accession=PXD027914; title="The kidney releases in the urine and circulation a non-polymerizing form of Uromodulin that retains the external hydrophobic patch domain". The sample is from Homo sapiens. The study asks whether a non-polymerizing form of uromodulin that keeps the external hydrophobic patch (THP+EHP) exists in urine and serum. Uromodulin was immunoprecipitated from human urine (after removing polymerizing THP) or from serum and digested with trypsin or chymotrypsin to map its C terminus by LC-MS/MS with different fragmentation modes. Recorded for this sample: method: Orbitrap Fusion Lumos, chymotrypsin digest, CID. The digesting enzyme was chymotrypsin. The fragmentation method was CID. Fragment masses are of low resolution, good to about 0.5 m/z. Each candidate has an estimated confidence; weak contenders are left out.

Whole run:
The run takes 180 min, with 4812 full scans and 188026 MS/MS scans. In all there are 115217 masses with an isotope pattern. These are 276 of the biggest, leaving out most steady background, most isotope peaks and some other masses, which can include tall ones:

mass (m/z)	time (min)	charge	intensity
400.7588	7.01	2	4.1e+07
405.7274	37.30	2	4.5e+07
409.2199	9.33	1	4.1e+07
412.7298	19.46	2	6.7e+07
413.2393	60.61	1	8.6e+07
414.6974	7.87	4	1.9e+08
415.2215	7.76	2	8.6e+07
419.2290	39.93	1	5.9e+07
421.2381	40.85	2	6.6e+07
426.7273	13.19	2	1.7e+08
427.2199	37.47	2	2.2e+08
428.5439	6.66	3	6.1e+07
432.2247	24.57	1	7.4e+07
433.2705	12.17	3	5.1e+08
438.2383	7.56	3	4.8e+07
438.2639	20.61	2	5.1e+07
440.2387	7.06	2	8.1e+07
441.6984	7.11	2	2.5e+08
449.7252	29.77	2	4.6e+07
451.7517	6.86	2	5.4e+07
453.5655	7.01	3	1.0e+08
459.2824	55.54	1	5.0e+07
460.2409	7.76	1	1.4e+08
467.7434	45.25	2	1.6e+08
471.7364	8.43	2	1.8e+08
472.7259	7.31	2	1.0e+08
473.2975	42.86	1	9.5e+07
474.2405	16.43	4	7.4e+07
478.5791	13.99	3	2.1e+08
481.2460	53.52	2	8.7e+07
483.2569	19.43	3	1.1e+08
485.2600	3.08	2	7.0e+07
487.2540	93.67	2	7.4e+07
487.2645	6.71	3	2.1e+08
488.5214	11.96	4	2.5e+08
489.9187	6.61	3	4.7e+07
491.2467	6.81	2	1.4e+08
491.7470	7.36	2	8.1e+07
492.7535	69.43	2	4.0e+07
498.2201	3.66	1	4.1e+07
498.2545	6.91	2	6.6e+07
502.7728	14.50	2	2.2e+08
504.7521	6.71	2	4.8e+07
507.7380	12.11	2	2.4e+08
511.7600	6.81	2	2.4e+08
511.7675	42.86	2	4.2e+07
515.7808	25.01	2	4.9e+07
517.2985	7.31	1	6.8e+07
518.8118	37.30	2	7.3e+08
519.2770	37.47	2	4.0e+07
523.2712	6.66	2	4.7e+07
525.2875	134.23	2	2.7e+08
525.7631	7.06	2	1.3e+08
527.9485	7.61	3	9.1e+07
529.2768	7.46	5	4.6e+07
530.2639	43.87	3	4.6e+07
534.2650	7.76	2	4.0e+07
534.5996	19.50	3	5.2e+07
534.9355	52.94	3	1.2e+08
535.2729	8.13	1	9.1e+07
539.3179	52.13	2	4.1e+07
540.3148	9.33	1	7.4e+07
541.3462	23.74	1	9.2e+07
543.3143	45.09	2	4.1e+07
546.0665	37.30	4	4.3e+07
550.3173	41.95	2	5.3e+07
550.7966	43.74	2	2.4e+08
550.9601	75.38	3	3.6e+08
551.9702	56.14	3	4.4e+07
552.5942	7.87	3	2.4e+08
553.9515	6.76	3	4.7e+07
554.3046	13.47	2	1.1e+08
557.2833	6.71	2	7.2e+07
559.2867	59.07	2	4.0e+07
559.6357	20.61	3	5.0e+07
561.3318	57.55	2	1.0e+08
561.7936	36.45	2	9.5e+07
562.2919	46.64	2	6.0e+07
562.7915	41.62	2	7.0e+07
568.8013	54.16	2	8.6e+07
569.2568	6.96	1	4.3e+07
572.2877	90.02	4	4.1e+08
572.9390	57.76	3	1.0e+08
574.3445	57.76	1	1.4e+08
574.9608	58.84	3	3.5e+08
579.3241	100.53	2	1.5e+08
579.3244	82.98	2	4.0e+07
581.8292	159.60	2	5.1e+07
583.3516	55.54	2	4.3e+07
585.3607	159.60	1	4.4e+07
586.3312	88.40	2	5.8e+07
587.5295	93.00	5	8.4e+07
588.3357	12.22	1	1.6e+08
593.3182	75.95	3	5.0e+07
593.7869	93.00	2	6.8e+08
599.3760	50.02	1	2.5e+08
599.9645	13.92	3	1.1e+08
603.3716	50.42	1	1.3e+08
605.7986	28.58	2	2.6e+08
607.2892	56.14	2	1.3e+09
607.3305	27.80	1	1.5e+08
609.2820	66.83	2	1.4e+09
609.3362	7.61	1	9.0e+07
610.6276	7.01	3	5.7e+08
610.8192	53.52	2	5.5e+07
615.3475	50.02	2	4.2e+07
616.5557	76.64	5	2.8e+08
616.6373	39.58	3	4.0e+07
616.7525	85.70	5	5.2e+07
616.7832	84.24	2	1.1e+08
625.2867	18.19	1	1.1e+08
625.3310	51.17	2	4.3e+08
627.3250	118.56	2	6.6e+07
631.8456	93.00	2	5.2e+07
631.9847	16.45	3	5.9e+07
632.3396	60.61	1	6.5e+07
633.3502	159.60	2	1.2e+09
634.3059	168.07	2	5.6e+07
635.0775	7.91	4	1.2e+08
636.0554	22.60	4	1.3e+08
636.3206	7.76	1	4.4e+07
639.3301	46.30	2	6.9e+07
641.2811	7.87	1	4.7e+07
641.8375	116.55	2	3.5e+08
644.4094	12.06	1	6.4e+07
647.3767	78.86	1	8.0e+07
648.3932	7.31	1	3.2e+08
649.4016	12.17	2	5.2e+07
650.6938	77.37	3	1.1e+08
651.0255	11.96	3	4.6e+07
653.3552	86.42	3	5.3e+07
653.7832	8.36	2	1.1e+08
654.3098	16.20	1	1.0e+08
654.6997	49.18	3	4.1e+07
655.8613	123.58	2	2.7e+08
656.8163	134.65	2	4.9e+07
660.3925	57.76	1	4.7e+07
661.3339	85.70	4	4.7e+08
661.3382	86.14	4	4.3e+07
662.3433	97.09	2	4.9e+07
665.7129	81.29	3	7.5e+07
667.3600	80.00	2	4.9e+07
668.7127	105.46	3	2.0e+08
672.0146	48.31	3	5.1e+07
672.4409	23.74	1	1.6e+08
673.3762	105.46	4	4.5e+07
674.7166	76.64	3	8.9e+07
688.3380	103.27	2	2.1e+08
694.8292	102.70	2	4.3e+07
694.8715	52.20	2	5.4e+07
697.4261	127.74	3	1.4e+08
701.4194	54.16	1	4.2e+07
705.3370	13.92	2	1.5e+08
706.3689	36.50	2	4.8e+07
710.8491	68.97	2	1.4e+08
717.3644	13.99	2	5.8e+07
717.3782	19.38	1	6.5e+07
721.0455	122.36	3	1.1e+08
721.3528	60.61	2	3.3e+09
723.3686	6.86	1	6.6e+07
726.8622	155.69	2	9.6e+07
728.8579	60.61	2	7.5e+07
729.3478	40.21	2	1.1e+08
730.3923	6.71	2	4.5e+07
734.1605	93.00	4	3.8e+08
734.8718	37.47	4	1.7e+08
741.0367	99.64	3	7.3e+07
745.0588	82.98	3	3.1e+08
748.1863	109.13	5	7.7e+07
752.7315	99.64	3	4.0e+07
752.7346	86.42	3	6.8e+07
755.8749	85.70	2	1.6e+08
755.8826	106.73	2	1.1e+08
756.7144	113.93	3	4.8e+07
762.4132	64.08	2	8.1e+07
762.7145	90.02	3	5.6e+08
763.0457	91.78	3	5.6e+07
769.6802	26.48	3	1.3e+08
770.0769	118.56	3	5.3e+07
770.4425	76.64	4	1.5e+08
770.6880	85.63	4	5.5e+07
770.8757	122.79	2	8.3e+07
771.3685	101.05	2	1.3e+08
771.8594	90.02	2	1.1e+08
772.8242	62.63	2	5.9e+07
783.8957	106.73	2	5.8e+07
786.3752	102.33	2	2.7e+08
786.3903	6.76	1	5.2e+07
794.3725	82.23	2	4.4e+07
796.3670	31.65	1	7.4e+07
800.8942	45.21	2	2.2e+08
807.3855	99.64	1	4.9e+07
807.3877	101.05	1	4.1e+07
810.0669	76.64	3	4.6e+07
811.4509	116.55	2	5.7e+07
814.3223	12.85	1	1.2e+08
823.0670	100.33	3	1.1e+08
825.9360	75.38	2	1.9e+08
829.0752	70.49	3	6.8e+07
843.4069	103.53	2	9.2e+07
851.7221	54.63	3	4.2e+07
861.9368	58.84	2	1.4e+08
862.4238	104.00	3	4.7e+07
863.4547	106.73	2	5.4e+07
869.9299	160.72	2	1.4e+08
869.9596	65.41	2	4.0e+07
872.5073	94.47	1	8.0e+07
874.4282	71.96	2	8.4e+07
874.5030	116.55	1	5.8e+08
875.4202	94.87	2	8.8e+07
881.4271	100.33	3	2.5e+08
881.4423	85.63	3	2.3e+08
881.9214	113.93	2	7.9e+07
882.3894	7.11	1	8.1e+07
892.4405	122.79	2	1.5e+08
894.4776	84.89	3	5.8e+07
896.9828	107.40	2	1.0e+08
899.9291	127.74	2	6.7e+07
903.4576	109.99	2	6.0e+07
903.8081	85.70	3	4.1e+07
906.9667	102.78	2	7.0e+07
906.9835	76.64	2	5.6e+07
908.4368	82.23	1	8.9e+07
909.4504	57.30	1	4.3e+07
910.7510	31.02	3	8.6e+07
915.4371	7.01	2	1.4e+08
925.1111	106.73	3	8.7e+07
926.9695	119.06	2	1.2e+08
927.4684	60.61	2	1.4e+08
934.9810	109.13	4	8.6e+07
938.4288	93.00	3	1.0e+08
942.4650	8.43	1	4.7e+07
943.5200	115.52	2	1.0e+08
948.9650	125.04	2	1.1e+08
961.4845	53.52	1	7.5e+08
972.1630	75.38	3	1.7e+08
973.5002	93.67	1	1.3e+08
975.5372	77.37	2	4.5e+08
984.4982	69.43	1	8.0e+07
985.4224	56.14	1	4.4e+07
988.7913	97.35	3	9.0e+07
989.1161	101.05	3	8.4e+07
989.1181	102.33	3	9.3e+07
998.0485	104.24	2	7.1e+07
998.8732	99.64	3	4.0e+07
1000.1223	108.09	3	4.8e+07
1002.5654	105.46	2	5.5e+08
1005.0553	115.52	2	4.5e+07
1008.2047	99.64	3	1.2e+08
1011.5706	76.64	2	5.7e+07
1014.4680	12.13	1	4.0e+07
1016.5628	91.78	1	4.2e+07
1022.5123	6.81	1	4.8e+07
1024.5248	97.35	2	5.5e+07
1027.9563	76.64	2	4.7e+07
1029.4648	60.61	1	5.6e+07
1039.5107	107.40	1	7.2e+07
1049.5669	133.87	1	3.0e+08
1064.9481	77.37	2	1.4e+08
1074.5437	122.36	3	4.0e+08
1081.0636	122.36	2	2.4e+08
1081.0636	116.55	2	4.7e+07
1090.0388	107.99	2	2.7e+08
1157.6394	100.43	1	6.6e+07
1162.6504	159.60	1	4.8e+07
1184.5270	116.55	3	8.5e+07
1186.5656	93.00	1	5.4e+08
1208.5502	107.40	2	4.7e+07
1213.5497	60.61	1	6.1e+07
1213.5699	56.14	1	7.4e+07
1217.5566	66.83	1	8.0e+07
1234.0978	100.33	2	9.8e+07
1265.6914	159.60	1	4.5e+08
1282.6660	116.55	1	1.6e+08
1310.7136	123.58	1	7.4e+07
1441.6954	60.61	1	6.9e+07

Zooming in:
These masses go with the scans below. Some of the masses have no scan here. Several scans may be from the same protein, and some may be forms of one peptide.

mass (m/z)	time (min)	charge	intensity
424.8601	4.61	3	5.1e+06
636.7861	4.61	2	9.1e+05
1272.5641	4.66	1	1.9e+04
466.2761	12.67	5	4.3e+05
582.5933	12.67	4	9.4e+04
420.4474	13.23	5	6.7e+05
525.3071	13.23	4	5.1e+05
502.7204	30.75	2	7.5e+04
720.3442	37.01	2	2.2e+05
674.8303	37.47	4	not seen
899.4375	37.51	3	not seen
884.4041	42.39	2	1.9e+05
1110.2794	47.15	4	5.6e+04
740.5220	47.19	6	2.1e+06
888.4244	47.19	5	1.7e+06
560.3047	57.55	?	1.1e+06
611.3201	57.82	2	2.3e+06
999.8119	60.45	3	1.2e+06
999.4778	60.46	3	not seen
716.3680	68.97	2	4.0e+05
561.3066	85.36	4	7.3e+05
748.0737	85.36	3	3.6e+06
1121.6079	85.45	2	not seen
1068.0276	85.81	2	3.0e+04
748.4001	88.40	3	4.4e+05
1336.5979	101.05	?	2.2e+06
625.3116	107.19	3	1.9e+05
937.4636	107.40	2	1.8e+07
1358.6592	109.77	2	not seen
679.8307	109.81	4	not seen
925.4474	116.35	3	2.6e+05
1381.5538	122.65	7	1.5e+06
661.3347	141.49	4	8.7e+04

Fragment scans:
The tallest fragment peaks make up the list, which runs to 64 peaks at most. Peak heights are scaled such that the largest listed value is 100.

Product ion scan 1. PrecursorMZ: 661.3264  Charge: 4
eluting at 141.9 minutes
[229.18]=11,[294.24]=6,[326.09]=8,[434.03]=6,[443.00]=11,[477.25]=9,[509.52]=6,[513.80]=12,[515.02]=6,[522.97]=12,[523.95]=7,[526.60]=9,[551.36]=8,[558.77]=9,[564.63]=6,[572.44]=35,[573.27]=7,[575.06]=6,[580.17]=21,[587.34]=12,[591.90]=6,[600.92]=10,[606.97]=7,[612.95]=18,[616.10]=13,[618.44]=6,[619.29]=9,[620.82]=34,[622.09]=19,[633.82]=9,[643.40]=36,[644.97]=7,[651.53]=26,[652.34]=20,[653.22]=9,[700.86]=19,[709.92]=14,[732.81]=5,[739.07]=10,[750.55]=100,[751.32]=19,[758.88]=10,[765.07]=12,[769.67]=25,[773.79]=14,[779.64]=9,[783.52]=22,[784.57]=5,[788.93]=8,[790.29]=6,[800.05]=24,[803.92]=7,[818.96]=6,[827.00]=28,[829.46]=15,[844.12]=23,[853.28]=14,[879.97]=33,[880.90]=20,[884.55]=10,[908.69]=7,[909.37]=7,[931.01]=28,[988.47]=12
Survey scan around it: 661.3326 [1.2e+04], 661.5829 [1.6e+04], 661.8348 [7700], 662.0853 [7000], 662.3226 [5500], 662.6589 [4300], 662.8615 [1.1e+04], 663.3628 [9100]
Peak annotations:
750.55 y13²⁺
572.44 b10²⁺
879.97 y15²⁺
651.53 y11²⁺
800.05 y14²⁺
783.52 b7
700.86 y12²⁺
622.09 b11²⁺
612.95 b11-H2O²⁺
522.97 b9²⁺
443.00 b8²⁺
884.55 b8
619.29 y5
294.24 y2
784.57 b7 iso1
Candidate: ISRTPEVTC[Carbamidomethyl]VVVDVSHEDPEVQF [high]

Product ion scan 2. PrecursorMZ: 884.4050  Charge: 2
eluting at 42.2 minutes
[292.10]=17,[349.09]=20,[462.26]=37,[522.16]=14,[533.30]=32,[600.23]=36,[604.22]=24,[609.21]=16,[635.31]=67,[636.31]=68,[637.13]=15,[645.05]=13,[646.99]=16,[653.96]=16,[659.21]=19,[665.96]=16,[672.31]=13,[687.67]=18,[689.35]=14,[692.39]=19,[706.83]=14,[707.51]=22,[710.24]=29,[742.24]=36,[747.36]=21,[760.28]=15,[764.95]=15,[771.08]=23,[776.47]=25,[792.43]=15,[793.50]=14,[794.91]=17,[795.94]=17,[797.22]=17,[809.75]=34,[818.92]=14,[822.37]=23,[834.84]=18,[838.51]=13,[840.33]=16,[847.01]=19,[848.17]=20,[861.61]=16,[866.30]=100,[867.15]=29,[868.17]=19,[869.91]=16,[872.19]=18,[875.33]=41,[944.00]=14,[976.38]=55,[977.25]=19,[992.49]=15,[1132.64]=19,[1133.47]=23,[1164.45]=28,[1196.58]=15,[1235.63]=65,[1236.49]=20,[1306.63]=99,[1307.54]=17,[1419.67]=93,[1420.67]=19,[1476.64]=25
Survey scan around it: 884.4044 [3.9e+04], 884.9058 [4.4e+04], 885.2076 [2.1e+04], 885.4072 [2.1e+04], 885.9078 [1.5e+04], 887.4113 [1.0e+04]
Peak annotations:
1306.63 b13
1419.67 b14
1235.63 b12
976.38 b9
875.33 prec-H2O²⁺
462.26 y4
533.30 y5
1164.45 b11
1476.64 b15
604.22 y6
1236.49 b12 iso1
349.09 y3
977.25 b9 iso1
1420.67 b14 iso1
659.21 b6
292.10 y2
1307.54 b13 iso1
653.96 b13²⁺
1196.58 y12
760.28 b7
792.43 y8
818.92 b16²⁺
Candidate: APC[Carbamidomethyl]SRSTSESTAALGC[Carbamidomethyl]L [very high]

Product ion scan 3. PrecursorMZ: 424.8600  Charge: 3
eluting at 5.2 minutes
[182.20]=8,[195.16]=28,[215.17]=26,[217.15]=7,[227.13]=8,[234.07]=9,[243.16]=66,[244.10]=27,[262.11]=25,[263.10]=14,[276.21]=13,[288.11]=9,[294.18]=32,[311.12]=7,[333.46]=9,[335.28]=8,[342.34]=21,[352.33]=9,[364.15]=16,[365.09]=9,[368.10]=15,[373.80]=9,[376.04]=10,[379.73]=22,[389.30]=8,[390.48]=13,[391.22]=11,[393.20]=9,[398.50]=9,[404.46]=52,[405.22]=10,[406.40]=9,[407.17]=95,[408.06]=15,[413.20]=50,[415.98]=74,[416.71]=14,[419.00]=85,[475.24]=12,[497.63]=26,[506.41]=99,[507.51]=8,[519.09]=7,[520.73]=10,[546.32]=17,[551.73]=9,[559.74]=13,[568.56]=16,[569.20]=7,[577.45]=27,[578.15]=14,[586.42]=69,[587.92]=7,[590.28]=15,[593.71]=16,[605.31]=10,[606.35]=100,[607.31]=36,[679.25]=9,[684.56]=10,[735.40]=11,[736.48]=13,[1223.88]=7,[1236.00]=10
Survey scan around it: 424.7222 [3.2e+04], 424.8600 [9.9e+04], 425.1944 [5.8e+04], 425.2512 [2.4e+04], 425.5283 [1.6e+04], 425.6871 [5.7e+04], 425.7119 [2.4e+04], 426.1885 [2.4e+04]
Peak annotations:
506.41 y9²⁺
419.00 prec-H2O³⁺
586.42 y10²⁺
577.45 b10²⁺ or y10-H2O²⁺
262.11 b2
342.34 y6²⁺
546.32 y5
364.15 b6²⁺
590.28 b5
475.24 b4
376.04 b3
520.73 b9²⁺
234.07 y2 or a2
217.15 y2-NH3
Candidate: TC[Carbamidomethyl]NVDHKPSNT [very high]

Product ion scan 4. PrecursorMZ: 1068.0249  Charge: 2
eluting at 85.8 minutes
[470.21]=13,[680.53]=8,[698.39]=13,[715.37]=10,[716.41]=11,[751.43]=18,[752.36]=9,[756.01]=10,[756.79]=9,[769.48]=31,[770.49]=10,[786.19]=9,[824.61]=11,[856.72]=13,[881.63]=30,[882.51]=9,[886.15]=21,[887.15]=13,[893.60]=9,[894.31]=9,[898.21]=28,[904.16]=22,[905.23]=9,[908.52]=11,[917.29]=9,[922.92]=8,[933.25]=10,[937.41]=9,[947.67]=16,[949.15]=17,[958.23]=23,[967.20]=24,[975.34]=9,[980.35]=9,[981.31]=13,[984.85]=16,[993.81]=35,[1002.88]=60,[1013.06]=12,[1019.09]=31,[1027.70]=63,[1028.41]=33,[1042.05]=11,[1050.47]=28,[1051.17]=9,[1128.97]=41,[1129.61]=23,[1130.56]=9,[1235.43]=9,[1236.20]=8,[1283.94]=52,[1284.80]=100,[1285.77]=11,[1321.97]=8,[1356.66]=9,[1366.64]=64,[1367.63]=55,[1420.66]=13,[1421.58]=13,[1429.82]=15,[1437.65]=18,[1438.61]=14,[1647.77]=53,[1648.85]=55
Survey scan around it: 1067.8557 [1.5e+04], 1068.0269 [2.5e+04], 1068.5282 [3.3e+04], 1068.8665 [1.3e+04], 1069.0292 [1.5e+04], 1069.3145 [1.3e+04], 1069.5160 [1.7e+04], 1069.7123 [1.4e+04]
Peak annotations:
1366.64 y13
1648.85 y16 iso1
1367.63 y13 iso1
1647.77 y16
769.48 b8
898.21 y17²⁺
967.20 b19²⁺
751.43 b8-H2O
1437.65 y14
947.67 y18²⁺
1438.61 y14 iso1
1421.58 y14-NH3 iso1
1420.66 y14-NH3
698.39 b7
470.21 b5-H2O
824.61 y16²⁺
770.49 b8 iso1
752.36 b8-H2O iso1
1356.66 b13
680.53 b7-H2O
Candidate: GPSVFPLAPC[Carbamidomethyl]SRSTSESTAAL [high]

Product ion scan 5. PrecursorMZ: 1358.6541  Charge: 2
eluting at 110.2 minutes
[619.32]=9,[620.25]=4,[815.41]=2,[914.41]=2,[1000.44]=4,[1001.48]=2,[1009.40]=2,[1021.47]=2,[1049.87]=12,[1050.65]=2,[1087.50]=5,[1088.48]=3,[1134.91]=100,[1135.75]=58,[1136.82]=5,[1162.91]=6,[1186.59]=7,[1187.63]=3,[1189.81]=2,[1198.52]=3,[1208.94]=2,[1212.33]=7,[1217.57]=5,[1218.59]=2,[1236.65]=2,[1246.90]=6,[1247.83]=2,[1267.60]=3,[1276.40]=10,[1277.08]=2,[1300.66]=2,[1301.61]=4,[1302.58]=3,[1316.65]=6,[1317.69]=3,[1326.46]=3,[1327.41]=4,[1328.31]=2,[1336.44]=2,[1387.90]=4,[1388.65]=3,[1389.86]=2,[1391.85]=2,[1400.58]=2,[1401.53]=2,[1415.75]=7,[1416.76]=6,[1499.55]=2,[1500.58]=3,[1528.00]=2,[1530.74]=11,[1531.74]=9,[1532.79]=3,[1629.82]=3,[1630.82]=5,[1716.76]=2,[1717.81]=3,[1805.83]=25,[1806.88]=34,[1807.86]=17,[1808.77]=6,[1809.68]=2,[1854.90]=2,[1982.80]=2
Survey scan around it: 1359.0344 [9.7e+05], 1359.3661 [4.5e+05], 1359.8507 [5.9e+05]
Peak annotations:
1049.87 b19²⁺
1530.74 b14
1276.40 b23²⁺
1531.74 b14 iso1
619.32 y5
1415.75 b13
1186.59 y10
1316.65 b12
1416.76 b13 iso1
1087.50 y9
1217.57 b11
1301.61 y11
620.25 y5 iso1
1000.44 y8
1629.82 b15
1187.63 y10 iso1
1717.81 b16 iso1
1317.69 b12 iso1
1302.58 y11 iso1
1088.48 y9 iso1
1401.53 y12 iso1
1716.76 b16
1400.58 y12
914.41 b8
815.41 b7
1218.59 b11 iso1
1001.48 y8 iso1
Candidate: MISRTPEVTCVVVDVSHEDPEVQF [very high]

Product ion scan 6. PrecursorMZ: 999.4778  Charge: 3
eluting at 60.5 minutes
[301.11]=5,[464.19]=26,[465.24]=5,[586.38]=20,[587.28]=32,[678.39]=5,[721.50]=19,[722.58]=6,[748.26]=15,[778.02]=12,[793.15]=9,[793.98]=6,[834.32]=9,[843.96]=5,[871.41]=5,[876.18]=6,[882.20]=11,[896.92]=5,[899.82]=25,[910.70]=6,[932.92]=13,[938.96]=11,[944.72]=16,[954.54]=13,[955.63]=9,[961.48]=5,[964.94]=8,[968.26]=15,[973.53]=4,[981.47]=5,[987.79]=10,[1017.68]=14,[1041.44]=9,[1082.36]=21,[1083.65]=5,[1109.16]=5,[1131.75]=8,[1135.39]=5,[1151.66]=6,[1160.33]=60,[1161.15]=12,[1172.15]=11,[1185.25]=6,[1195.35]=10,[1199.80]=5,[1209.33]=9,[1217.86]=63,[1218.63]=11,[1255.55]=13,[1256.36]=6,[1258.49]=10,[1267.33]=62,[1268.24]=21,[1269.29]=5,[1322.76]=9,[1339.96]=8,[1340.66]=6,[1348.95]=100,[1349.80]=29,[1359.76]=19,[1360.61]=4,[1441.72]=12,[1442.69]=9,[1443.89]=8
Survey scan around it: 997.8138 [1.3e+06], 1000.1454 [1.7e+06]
Peak annotations:
1348.95 y23²⁺
1217.86 y21²⁺
1267.33 y22²⁺
1160.33 y20²⁺
464.19 b3
899.82 y15²⁺ or y23³⁺
1082.36 y18²⁺
944.72 b24³⁺
968.26 y16²⁺
1017.68 y17²⁺
1255.55 y10
1441.72 y24²⁺
834.32 b7
1131.75 y19²⁺
1256.36 y10 iso1
678.39 b5
871.41 b15²⁺
465.24 b3 iso1
301.11 b2
Candidate: NWYVDGVEVHNAKTKPREEQFN[Deamidated]STF [low]; else NWYVDGVEVHNAKTKPREEQ[Deamidated]FNSTF [very low]
Same sequence; the site is what is uncertain.

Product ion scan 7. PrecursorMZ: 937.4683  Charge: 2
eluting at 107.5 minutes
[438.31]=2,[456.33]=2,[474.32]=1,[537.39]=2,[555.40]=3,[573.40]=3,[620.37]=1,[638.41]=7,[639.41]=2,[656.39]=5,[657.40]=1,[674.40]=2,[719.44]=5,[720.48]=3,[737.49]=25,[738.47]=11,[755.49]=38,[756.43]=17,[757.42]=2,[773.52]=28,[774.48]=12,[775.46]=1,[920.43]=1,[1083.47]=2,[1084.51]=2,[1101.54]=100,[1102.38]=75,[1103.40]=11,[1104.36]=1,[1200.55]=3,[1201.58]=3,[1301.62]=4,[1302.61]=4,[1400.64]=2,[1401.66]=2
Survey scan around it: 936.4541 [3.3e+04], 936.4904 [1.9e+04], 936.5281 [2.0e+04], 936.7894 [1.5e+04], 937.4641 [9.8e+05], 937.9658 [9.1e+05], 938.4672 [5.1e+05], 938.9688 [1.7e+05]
Peak annotations:
1101.54 y10
1102.38 y10 iso1
755.49 b8-H2O
773.52 b8
756.43 b8-H2O iso1
774.48 b8 iso1
656.39 b7-H2O
1301.62 y12
1302.61 y12 iso1
1200.55 y11
573.40 b6
555.40 b6-H2O
1201.58 y11 iso1
1083.47 y10-H2O
1401.66 y13 iso1
1400.64 y13
674.40 b7
474.32 b5
Candidate: SLSSVVTVPSSNFGTQTY [low]

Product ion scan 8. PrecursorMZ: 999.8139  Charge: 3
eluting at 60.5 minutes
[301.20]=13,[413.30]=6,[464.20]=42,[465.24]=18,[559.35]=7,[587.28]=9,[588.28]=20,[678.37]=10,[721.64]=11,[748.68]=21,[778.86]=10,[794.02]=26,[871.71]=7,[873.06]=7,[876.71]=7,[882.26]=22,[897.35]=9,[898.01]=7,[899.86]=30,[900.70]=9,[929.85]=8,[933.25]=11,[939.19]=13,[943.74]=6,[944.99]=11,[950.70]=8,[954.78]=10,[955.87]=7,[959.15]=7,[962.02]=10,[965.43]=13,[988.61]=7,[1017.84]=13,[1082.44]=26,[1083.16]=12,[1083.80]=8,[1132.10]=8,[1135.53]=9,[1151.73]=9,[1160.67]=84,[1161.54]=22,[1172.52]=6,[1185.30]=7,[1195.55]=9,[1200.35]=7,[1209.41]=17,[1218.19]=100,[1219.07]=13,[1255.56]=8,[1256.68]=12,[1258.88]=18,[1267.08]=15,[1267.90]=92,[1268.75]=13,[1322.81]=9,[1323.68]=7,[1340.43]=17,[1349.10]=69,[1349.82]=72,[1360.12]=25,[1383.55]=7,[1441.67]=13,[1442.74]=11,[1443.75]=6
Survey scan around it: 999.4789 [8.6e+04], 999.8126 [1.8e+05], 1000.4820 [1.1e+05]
Peak annotations:
1218.19 y21²⁺
1267.90 y22²⁺
1160.67 y20²⁺
1349.10 y23²⁺
464.20 b3
899.86 y15²⁺ or y23³⁺
1082.44 y18²⁺
882.26 b22³⁺
465.24 b3 iso1
1017.84 y17²⁺
301.20 b2
944.99 b24³⁺
962.02 y24³⁺
678.37 b5
1151.73 y20-H2O²⁺
1322.81 b22²⁺
1255.56 y10
1132.10 y19²⁺
1383.55 y11
Candidate: NWYVDGVEVHN[Deamidated]AKTKPREEQFN[Deamidated]STF [low]; else NWYVDGVEVHN[Deamidated]AKTKPREEQ[Deamidated]FNSTF [very low]; else NWYVDGVEVHNAKTKPREEQ[Deamidated]FN[Deamidated]STF [very low]
Same sequence; the site is what is uncertain.

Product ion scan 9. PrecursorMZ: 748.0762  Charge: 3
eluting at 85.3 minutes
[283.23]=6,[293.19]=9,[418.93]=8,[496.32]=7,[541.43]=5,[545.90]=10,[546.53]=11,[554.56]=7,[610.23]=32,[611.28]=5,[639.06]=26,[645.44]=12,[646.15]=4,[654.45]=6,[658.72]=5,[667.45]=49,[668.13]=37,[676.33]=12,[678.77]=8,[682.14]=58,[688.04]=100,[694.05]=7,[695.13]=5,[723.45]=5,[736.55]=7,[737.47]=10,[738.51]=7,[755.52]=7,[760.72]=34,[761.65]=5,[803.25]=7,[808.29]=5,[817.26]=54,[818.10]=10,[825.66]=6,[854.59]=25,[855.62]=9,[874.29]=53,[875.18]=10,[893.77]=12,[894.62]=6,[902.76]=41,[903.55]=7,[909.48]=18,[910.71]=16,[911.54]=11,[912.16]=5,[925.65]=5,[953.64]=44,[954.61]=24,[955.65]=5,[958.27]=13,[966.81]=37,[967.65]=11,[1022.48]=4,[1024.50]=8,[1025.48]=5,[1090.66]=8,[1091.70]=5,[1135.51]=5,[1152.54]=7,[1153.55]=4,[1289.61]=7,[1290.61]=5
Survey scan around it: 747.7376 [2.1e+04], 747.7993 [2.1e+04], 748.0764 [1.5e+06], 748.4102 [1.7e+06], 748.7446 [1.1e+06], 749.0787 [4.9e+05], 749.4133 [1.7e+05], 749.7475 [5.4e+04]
Peak annotations:
688.04 b18³⁺
817.26 b14²⁺
874.29 b15²⁺
667.45 b12²⁺
953.64 b9
902.76 b16²⁺
966.81 b17²⁺
760.72 b13²⁺
610.23 y5
854.59 b8
954.61 b9 iso1
909.48 y7
645.44 y10²⁺
893.77 b16-H2O²⁺
545.90 b10²⁺
737.47 b7-H2O
855.62 b8 iso1
293.19 y2-H2O
1024.50 y8
1090.66 b10
1152.54 y9
496.32 y4
755.52 b7
1289.61 y10
654.45 b6
723.45 y6
541.43 b5
1025.48 y8 iso1
1091.70 b10 iso1
611.28 y5 iso1
1290.61 y10 iso1
1135.51 y9-NH3
1153.55 y9 iso1
Candidate: RVVSVLTVVHQDWLNGKEY [high]

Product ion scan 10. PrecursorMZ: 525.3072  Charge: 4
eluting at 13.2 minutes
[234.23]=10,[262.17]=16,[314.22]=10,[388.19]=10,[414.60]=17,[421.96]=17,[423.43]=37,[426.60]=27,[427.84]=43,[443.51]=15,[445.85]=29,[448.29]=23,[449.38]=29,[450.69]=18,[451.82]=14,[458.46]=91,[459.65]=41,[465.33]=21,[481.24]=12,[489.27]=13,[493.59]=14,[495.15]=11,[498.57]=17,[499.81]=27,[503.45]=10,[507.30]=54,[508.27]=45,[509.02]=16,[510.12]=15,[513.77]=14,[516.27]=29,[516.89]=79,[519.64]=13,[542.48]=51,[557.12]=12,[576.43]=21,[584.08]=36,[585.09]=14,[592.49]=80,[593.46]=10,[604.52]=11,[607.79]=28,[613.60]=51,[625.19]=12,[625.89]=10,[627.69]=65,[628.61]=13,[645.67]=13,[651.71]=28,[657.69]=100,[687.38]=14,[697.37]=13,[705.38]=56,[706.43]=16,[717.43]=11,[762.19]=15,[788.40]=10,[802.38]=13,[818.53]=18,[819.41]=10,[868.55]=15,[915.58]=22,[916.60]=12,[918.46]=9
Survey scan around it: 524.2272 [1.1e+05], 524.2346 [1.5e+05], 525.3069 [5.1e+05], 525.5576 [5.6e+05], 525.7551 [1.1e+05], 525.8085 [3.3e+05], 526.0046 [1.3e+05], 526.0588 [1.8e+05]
Peak annotations:
657.69 y18³⁺
458.46 y8²⁺
592.49 b11²⁺
627.69 y12²⁺
705.38 y6
542.48 y10²⁺
427.84 b12³⁺
423.43 b7²⁺
516.27 b4
448.29 y4
915.58 y8
576.43 y5
818.53 y7
706.43 y6 iso1
762.19 b14²⁺
687.38 y6-H2O
697.37 b13²⁺
916.60 y8 iso1
557.12 b10²⁺
717.43 b6
234.23 y2
819.41 y7 iso1
Candidate: KC[Carbamidomethyl]KVSNKGLPAPIEKTISK [very high]

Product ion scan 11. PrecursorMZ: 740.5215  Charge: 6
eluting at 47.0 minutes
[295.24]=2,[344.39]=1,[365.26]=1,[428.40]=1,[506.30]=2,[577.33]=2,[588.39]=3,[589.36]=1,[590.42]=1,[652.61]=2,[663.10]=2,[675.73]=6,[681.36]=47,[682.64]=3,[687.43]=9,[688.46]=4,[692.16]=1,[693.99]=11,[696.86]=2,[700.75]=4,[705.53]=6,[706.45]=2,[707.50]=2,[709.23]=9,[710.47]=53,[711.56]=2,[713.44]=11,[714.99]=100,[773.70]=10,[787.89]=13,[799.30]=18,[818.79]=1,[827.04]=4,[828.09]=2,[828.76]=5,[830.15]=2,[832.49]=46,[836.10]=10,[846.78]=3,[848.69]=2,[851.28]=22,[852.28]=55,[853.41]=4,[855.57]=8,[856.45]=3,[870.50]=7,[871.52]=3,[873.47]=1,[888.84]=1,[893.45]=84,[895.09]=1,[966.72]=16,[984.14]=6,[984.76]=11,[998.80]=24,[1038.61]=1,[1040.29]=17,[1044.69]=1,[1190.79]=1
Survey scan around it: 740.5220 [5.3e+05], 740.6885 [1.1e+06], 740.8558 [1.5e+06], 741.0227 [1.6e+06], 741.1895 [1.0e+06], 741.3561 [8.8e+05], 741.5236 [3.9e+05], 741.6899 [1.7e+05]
Peak annotations:
710.47 b6-NH3
799.30 b14²⁺
773.70 y8
709.23 b6-H2O
855.57 b7
870.50 y9
871.52 y9 iso1
856.45 b7 iso1
711.56 b6-NH3 iso1
Candidate: TC[Carbamidomethyl]NVDHKPSNTKVDKTVERKC[Carbamidomethyl]C[Carbamidomethyl]VEC[Carbamidomethyl]PPC[Carbamidomethyl]PAPPVAGPSVF [high]

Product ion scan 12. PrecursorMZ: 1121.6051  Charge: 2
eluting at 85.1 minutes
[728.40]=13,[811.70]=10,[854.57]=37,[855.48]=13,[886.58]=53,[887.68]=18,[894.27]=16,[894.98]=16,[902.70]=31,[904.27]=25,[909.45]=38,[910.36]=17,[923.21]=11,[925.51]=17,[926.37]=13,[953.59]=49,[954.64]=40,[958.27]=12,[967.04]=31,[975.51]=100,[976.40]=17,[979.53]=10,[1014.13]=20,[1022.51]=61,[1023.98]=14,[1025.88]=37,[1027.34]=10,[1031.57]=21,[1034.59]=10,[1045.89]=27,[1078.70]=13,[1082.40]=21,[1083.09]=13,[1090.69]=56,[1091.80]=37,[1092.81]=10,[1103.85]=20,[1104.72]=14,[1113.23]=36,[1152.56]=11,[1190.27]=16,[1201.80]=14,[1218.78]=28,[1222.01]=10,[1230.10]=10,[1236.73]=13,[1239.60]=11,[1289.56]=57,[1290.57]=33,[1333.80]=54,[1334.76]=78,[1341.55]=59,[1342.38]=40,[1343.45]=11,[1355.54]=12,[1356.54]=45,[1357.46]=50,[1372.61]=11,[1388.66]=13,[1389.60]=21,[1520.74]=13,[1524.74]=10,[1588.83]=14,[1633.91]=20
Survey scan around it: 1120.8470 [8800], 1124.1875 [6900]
Same neutral mass as scan 9, in a different charge state and at about the same time. Recurring here: scan 9's b8, b9, b10, b16²⁺, y7, y9 and y10.
Peak annotations:
1289.56 y10
1090.69 b10
1333.80 b12
953.59 b9
909.45 y7
854.57 b8
1091.80 b10 iso1
1290.57 y10 iso1
902.70 b16²⁺
1218.78 b11
910.36 y7 iso1
1588.83 y13
1201.80 b11-NH3
855.48 b8 iso1
1388.66 y11
1152.56 y9
Candidate: RVVSVLTVVHQDWLNGKEY [high]

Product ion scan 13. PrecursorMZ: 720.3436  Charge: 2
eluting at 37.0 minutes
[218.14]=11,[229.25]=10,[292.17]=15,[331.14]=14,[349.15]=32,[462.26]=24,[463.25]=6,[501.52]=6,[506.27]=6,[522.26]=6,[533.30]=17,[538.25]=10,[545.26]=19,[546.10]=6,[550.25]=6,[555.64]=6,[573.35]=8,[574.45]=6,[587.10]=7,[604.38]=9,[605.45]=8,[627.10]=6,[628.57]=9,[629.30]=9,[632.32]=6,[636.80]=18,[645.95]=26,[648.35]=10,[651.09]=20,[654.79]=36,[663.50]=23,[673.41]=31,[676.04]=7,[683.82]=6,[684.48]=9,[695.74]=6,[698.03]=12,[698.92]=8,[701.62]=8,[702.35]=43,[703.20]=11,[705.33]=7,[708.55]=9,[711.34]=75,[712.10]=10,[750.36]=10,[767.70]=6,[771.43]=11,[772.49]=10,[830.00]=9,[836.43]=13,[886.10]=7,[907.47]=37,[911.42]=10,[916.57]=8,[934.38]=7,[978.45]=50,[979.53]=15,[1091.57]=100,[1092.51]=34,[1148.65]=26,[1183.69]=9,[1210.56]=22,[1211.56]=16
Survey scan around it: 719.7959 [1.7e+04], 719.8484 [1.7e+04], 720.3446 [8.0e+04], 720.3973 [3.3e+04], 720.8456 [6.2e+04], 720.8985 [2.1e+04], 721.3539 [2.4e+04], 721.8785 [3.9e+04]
Relative to scan 2, the neutral mass is about 328.12 Da lighter. Shared peaks include scan 2's y2, y3, y4, y5 and y6. Shifted by that mass: scan 2's b9 to 648.35 (b6 here), b11 to 836.43 (b8 here), b12 to 907.47 (b9 here), b13 to 978.45 (b10 here), b14 to 1091.57 (b11 here).
Peak annotations:
1091.57 b11
711.34 prec-H2O²⁺
978.45 b10
907.47 b9
654.79 b13²⁺
1092.51 b11 iso1
349.15 y3
1148.65 b12
462.26 y4
533.30 y5
979.53 b10 iso1
292.17 y2
331.14 b3 or y3-H2O
836.43 b8
648.35 b6
604.38 y6
705.33 y7
463.25 y4 iso1
Candidate: SRSTSESTAALGC[Carbamidomethyl]L [very high]

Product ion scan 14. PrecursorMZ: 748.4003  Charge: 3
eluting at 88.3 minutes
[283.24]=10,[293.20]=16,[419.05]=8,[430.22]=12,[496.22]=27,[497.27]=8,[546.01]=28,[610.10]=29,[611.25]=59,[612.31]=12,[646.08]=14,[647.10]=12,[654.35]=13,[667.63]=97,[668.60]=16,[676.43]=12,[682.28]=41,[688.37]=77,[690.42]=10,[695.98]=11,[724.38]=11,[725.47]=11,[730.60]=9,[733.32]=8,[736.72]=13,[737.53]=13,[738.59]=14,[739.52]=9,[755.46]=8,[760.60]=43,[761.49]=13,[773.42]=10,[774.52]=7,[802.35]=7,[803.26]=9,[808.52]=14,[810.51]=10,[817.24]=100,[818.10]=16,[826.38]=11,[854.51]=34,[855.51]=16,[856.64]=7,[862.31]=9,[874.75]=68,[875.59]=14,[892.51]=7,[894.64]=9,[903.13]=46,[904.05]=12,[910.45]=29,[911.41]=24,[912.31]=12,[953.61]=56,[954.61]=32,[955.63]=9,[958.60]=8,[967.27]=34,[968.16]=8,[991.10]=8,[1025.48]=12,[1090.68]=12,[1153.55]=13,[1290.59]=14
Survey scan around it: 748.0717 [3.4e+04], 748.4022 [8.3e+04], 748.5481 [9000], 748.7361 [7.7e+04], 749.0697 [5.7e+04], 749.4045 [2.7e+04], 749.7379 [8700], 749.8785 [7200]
Compared with scan 9, the neutral mass is about 0.97 Da heavier. Recurring here: that scan's b12²⁺, b13²⁺, b14²⁺, b15²⁺, b16²⁺, b17²⁺, b18³⁺ and y4.
Peak annotations:
817.24 b14²⁺
667.63 b12²⁺
688.37 b18³⁺
874.75 b15²⁺
611.25 y5
953.61 b9
903.13 b16²⁺
760.60 b13²⁺
854.51 b8
967.27 b17²⁺
954.61 b9 iso1
910.45 y7
610.10 b11²⁺
546.01 b10²⁺
496.22 y4
855.51 b8 iso1
1290.59 y10
646.08 y10²⁺
737.53 b7-H2O
654.35 b6
1153.55 y9
612.31 y5 iso1
1025.48 y8
1090.68 b10
724.38 y6
755.46 b7
497.27 y4 iso1
Candidate: RVVSVLTVVHQDWLN[Deamidated]GKEY [very high]

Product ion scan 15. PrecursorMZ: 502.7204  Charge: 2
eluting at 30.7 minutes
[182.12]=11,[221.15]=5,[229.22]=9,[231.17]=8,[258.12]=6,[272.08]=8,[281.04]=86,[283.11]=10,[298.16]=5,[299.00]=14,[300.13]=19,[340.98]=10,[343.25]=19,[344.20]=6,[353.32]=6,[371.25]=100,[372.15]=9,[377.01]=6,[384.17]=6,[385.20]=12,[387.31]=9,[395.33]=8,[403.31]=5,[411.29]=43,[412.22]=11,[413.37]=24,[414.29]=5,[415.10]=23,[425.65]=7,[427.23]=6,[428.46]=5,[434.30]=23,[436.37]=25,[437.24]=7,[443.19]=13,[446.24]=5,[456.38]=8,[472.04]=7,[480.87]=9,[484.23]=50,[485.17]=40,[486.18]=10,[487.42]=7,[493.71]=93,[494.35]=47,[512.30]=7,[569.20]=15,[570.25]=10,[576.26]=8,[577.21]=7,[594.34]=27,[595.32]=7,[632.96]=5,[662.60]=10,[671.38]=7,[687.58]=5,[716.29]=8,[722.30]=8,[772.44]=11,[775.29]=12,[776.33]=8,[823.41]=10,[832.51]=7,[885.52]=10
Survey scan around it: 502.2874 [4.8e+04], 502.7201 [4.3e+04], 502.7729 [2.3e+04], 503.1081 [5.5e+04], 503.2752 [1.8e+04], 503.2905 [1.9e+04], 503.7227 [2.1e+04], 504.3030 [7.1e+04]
Peak annotations:
493.71 prec-H2O²⁺
411.29 y3
594.34 b6
436.37 b4
569.20 y5
182.12 y1
412.22 y3 iso1
823.41 b8
283.11 y2
716.29 y6
272.08 b3-NH3
576.26 b6-H2O
722.30 b7
437.24 b4 iso1
512.30 y4
595.32 b6 iso1
Candidate: SSNFGTQTY [very high]

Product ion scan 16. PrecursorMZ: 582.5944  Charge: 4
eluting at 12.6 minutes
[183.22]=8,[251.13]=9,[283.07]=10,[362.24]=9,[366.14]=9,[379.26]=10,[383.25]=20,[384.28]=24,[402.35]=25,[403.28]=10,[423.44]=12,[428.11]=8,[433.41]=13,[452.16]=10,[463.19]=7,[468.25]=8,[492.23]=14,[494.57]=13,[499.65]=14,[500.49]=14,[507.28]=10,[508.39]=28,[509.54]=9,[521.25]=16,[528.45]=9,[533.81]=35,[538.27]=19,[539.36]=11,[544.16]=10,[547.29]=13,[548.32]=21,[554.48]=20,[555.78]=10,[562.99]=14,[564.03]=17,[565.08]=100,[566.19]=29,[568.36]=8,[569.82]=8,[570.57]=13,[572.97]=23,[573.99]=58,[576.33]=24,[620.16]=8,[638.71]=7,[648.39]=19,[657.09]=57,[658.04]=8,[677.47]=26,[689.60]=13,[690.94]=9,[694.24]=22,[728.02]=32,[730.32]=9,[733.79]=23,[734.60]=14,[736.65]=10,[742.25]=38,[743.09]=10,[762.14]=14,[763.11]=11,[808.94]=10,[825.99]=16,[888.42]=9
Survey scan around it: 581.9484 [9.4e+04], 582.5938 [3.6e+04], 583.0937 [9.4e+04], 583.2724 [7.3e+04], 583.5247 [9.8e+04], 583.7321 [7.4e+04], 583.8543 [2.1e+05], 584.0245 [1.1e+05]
Compared with scan 10, the neutral mass is about 229.15 Da heavier. Recurring here: scan 10's b7²⁺ and b14²⁺. Shifted by that mass, divided by the ion's charge: that scan's y2 to 463.19 (y4 here), y4 to 677.47 (y6 here), y8²⁺ to 572.97 (y10²⁺ here), y10²⁺ to 657.09 (y12²⁺ here), y12²⁺ to 742.25 (y14²⁺ here).
Peak annotations:
657.09 y12²⁺
742.25 y14²⁺
728.02 b20³⁺
508.39 b9²⁺ or b14³⁺
677.47 y6
576.33 y5
572.97 y10²⁺
825.99 b15²⁺
762.14 b14²⁺
423.44 b7²⁺
468.25 y8²⁺
569.82 y16-H2O³⁺
463.19 y4
Candidate: KC[Carbamidomethyl]KVSNKGLPAPIEKTISKTK [very high]

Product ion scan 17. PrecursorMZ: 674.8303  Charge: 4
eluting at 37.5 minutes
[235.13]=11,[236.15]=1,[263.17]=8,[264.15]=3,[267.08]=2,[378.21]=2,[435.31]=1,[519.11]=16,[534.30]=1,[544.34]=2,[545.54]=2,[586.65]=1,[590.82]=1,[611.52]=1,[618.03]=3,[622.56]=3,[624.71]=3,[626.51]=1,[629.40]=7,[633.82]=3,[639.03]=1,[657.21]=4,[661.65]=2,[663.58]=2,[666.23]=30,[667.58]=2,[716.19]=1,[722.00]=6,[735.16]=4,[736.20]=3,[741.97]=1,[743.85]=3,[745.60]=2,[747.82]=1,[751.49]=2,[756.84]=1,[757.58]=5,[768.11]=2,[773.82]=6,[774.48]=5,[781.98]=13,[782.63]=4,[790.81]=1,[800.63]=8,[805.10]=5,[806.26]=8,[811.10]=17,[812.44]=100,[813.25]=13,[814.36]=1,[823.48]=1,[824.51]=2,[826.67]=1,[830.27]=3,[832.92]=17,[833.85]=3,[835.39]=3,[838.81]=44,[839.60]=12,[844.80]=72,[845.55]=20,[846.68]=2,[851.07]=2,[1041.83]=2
Peak annotations:
812.44 y21³⁺
844.80 b22³⁺
845.55 y22³⁺
832.92 y14-H2O²⁺
811.10 b21³⁺
781.98 b20³⁺
235.13 a2
263.17 b2
378.21 b3
Candidate: YVDGVEVHN[Deamidated]AKTKPREEQFNSTF [moderate]; else YVDGVEVHNAKTKPREEQFN[Deamidated]STF [very low]; else YVDGVEVHNAKTKPREEQ[Deamidated]FNSTF [very low]
Same sequence; the site is what is uncertain.

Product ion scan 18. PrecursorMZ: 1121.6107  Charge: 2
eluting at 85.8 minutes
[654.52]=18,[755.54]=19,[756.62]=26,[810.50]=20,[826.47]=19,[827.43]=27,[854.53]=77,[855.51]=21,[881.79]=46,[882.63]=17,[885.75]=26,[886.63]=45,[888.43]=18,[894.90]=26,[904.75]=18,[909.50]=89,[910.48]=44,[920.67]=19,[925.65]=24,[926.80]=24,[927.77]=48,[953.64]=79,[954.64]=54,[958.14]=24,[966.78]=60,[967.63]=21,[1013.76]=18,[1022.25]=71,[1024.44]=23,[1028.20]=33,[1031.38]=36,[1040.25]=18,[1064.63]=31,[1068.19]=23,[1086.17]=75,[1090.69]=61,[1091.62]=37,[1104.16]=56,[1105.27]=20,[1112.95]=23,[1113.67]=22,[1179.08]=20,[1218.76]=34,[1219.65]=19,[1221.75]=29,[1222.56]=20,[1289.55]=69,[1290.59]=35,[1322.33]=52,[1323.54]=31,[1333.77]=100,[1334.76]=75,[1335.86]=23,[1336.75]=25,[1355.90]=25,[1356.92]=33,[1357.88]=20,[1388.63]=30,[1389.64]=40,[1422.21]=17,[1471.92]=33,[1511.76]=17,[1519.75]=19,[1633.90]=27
Same neutral mass as scan 9, in a different charge state and at about the same time. The peaks in common include that scan's b7, b8, b9, b10, b17²⁺, y7, y8 and y10.
Peak annotations:
1333.77 b12
909.50 y7
953.64 b9
854.53 b8
1334.76 b12 iso1
1289.55 y10
1090.69 b10
966.78 b17²⁺
954.64 b9 iso1
910.48 y7 iso1
1091.62 b10 iso1
1290.59 y10 iso1
1218.76 b11
1388.63 y11
925.65 a9
1112.95 prec-H2O²⁺
1024.44 y8
855.51 b8 iso1
826.47 a8
1219.65 b11 iso1
755.54 b7
1519.75 b13
654.52 b6
Candidate: RVVSVLTVVHQDWLNGKEY [high]

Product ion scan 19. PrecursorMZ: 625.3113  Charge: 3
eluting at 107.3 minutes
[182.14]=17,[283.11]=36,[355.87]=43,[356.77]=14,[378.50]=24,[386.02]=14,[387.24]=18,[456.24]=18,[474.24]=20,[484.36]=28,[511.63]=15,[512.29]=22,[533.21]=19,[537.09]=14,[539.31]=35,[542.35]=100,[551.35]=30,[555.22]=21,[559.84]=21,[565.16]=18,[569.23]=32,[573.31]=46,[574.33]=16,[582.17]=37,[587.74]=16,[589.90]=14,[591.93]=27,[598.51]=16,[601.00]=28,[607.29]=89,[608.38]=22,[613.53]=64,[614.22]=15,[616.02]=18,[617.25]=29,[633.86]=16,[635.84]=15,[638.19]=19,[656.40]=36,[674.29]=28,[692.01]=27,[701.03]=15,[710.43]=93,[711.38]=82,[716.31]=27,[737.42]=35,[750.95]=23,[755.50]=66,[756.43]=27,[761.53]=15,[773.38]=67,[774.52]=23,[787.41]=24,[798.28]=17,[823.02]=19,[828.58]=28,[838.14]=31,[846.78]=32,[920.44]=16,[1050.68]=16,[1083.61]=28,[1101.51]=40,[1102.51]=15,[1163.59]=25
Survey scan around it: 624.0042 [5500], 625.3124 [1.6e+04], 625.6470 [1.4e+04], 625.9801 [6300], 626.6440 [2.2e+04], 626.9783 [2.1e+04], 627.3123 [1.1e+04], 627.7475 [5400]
Against scan 15, the neutral mass is about 869.49 Da heavier. The peaks in common include that scan's y1, y2, y4, y5 and y6.
Peak annotations:
773.38 b8
573.31 b6
1101.51 y10
283.11 y2
569.23 y5
846.78 b17²⁺
838.14 b17-H2O²⁺
674.29 b7
716.31 y6
787.41 b16-H2O²⁺
774.52 b8 iso1
512.29 y4
555.22 b6-H2O
474.24 b5
456.24 b5-H2O
182.14 y1
574.33 b6 iso1
1102.51 y10 iso1
Candidate: SLSSVVTVPSSNFGTQTY [very high]

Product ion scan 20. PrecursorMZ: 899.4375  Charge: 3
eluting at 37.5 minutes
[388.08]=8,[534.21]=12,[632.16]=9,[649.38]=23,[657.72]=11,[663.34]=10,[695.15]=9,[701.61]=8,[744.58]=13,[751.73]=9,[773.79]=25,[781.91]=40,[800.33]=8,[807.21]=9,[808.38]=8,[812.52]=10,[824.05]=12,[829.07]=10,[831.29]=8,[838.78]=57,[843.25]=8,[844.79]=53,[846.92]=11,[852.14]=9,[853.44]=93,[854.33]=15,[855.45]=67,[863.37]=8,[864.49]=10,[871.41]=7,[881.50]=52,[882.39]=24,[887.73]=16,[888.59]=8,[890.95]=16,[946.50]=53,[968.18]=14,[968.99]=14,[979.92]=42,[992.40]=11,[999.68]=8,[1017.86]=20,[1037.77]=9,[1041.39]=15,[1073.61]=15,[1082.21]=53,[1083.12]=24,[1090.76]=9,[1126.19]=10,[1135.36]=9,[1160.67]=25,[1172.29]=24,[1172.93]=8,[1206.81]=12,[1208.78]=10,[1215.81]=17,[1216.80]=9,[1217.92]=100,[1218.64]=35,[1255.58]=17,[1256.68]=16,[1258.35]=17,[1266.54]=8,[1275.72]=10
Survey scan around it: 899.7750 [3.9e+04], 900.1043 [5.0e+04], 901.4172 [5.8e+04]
Peak annotations:
1217.92 y21²⁺
1082.21 y18²⁺
844.79 b22³⁺
881.50 b8-H2O
781.91 b20³⁺
1172.29 b20²⁺
882.39 b8-H2O iso1
1017.86 y17²⁺
1215.81 b21²⁺
1255.58 y10
1256.68 y10 iso1
1041.39 b18²⁺
968.18 y16²⁺ or b17-H2O²⁺
1206.81 b21-H2O²⁺
534.21 b5
657.72 b12²⁺
663.34 b6
807.21 y13²⁺
871.41 a8
Candidate: YVDGVEVHNAKTKPREEQ[Deamidated]FNSTF [low]; else YVDGVEVHNAKTKPREEQFN[Deamidated]STF [low]; else YVDGVEVHN[Deamidated]AKTKPREEQFNSTF [very low]
Same sequence; the site is what is uncertain.

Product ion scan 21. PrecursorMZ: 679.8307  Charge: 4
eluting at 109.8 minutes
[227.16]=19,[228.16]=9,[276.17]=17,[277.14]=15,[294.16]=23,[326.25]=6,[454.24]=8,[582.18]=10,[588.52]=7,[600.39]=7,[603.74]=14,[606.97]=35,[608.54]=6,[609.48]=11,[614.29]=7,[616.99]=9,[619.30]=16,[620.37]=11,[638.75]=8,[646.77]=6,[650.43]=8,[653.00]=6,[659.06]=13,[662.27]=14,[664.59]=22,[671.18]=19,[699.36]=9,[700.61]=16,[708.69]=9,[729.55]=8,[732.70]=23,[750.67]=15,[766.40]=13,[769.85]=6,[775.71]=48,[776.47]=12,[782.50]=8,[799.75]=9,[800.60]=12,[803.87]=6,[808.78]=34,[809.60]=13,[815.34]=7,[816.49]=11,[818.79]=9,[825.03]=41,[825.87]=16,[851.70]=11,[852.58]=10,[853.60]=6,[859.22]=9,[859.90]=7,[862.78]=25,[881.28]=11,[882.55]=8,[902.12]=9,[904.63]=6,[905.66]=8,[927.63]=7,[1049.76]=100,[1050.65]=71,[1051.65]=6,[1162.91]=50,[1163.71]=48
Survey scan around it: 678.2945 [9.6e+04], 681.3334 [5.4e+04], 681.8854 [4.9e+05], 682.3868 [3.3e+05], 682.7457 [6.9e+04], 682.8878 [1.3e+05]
Relative to scan 1, the neutral mass is about 74.02 Da heavier. Shared peaks include scan 1's y2, y5, y13²⁺ and y14²⁺. Moved by the same mass, divided by the ion's charge: that scan's b10²⁺ to 609.48 (b11²⁺ here), b11²⁺ to 659.06 (b12²⁺ here).
Peak annotations:
1049.76 b19²⁺
1162.91 b21²⁺
775.71 b21³⁺
825.03 y22³⁺
808.78 b22³⁺
294.16 y2
227.16 b2-H2O
276.17 y2-H2O
619.30 y5
750.67 y13²⁺
659.06 b12²⁺
851.70 y15²⁺
609.48 b11²⁺
859.22 b16²⁺
902.12 y16²⁺
799.75 y14²⁺
708.69 b13²⁺
699.36 b13-H2O²⁺
927.63 b17²⁺
Candidate: MISRTPEVTCVVVDVSHEDPEVQF [very high]

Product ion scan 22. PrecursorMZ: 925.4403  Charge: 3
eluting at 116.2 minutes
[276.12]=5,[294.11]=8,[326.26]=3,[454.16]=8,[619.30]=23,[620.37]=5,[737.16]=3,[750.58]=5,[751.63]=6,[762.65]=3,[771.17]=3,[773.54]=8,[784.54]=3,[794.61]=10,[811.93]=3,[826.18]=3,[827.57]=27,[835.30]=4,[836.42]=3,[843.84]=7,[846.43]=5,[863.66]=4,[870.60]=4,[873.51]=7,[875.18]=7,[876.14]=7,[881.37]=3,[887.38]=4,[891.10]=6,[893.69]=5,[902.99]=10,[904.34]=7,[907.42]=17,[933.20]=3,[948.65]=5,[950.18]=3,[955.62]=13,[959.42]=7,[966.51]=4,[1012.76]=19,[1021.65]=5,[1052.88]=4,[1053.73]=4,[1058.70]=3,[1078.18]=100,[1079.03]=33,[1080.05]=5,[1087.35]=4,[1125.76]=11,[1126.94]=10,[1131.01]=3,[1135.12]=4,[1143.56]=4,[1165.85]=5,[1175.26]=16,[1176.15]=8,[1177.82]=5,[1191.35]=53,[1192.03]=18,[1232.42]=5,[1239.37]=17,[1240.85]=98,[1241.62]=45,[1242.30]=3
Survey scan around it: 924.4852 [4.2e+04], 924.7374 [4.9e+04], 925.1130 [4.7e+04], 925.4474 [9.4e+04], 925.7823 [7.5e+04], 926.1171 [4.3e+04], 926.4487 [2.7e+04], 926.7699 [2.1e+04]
Peak annotations:
1078.18 b19²⁺
1240.85 b22²⁺
1191.35 b21²⁺
827.57 b22³⁺
619.30 y5
794.61 b14²⁺ or b21³⁺
294.11 y2
620.37 y5 iso1
276.12 y2-H2O
750.58 y13²⁺
1143.56 y20²⁺
1087.35 y9
887.38 b16²⁺
Candidate: MISRTPEVTC[Carbamidomethyl]VVVDVSHEDPEVQF isolated at M+1 [moderate]

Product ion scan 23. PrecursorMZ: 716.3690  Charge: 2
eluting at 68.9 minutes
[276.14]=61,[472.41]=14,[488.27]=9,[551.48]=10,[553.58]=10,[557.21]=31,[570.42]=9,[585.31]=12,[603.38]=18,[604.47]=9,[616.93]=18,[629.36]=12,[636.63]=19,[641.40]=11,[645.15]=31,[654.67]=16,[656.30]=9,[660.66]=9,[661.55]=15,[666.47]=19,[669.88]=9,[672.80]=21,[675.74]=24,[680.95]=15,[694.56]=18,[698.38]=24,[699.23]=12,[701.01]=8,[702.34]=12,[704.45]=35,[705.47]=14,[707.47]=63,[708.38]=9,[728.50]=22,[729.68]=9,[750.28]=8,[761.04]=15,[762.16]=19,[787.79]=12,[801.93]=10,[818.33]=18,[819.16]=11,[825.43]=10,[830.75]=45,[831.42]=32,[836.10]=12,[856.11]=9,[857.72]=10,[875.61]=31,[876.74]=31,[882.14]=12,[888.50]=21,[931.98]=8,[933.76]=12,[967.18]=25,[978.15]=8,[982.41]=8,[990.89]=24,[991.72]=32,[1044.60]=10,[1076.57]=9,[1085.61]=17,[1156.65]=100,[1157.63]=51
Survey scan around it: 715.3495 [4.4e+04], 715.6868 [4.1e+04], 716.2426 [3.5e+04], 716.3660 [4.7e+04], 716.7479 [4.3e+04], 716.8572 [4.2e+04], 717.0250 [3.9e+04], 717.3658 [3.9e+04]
Peak annotations:
1156.65 b12
707.47 prec-H2O²⁺
276.14 y2
1157.63 b12 iso1
704.45 y6
557.21 y5
875.61 b9
728.50 b8
1085.61 b11
680.95 y13²⁺
705.47 y6 iso1
629.36 b7
1044.60 y10
729.68 b8 iso1
Candidate: ASTKGPSVFPLAPC[Carbamidomethyl] [very high]

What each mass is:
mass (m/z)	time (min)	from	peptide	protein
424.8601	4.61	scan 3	TC[Carbamidomethyl]NVDHKPSNT	IGHG2 (or a close relative)
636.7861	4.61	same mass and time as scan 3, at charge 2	TC[Carbamidomethyl]NVDHKPSNT	IGHG2 (or a close relative)
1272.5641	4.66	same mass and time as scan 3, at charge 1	TC[Carbamidomethyl]NVDHKPSNT	IGHG2 (or a close relative)
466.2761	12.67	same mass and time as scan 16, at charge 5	KC[Carbamidomethyl]KVSNKGLPAPIEKTISKTK	IGHG2
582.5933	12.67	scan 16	KC[Carbamidomethyl]KVSNKGLPAPIEKTISKTK	IGHG2
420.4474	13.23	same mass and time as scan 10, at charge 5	KC[Carbamidomethyl]KVSNKGLPAPIEKTISK	IGHG2
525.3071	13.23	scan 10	KC[Carbamidomethyl]KVSNKGLPAPIEKTISK	IGHG2
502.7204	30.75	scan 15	SSNFGTQTY	IGHG2
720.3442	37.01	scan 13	SRSTSESTAALGC[Carbamidomethyl]L	IGHG2 (or a close relative)
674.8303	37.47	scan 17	YVDGVEVHN[Deamidated]AKTKPREEQFNSTF (site uncertain)	IGHG2
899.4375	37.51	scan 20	YVDGVEVHNAKTKPREEQ[Deamidated]FNSTF (site uncertain)	IGHG2
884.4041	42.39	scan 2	APC[Carbamidomethyl]SRSTSESTAALGC[Carbamidomethyl]L	IGHG2 (or a close relative)
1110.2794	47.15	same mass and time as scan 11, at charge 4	TC[Carbamidomethyl]NVDHKPSNTKVDKTVERKC[Carbamidomethyl]C[Carbamidomethyl]VEC[Carbamidomethyl]PPC[Carbamidomethyl]PAPPVAGPSVF	IGHG2
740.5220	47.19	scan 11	TC[Carbamidomethyl]NVDHKPSNTKVDKTVERKC[Carbamidomethyl]C[Carbamidomethyl]VEC[Carbamidomethyl]PPC[Carbamidomethyl]PAPPVAGPSVF	IGHG2
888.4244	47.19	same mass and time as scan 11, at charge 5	TC[Carbamidomethyl]NVDHKPSNTKVDKTVERKC[Carbamidomethyl]C[Carbamidomethyl]VEC[Carbamidomethyl]PPC[Carbamidomethyl]PAPPVAGPSVF	IGHG2
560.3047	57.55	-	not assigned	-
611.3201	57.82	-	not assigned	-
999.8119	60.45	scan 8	NWYVDGVEVHN[Deamidated]AKTKPREEQFN[Deamidated]STF (only a guess)	IGHG2, if the peptide is right
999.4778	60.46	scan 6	NWYVDGVEVHNAKTKPREEQFN[Deamidated]STF (uncertain)	IGHG2, if the peptide is right
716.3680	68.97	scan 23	ASTKGPSVFPLAPC[Carbamidomethyl]	IGHG2 (or a close relative)
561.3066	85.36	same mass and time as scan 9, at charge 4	RVVSVLTVVHQDWLNGKEY	IGHG2
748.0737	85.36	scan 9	RVVSVLTVVHQDWLNGKEY	IGHG2
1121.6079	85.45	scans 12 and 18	RVVSVLTVVHQDWLNGKEY	IGHG2
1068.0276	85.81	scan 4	GPSVFPLAPC[Carbamidomethyl]SRSTSESTAAL	IGHG2 (or a close relative)
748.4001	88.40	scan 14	RVVSVLTVVHQDWLN[Deamidated]GKEY	IGHG2
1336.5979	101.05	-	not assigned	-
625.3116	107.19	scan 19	SLSSVVTVPSSNFGTQTY	IGHG2
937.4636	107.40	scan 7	SLSSVVTVPSSNFGTQTY (uncertain)	IGHG2, if the peptide is right
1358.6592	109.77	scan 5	MISRTPEVTCVVVDVSHEDPEVQF	IGHG2 (or a close relative)
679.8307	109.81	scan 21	MISRTPEVTCVVVDVSHEDPEVQF	IGHG2 (or a close relative)
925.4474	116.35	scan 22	MISRTPEVTC[Carbamidomethyl]VVVDVSHEDPEVQF isolated at M+1 (uncertain)	IGHG2 (or a close relative), if the peptide is right
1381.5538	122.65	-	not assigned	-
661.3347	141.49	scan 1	ISRTPEVTC[Carbamidomethyl]VVVDVSHEDPEVQF	IGHG2 (or a close relative)

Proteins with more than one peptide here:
- Scans 1, 2, 3, 4, 5, 9, 10, 11, 12, 13, 14, 15, 16, 17, 18, 19, 20, 21 and 23: 14 peptides of Immunoglobulin heavy constant gamma 2 (IGHG2, P01859). These scans cover residues 1-28, 64-120, 131-154 and 157-219 of its 395 residues. 7 of the peptides could also come from a close relative. Scans 6, 7, 8 and 22 may belong here too.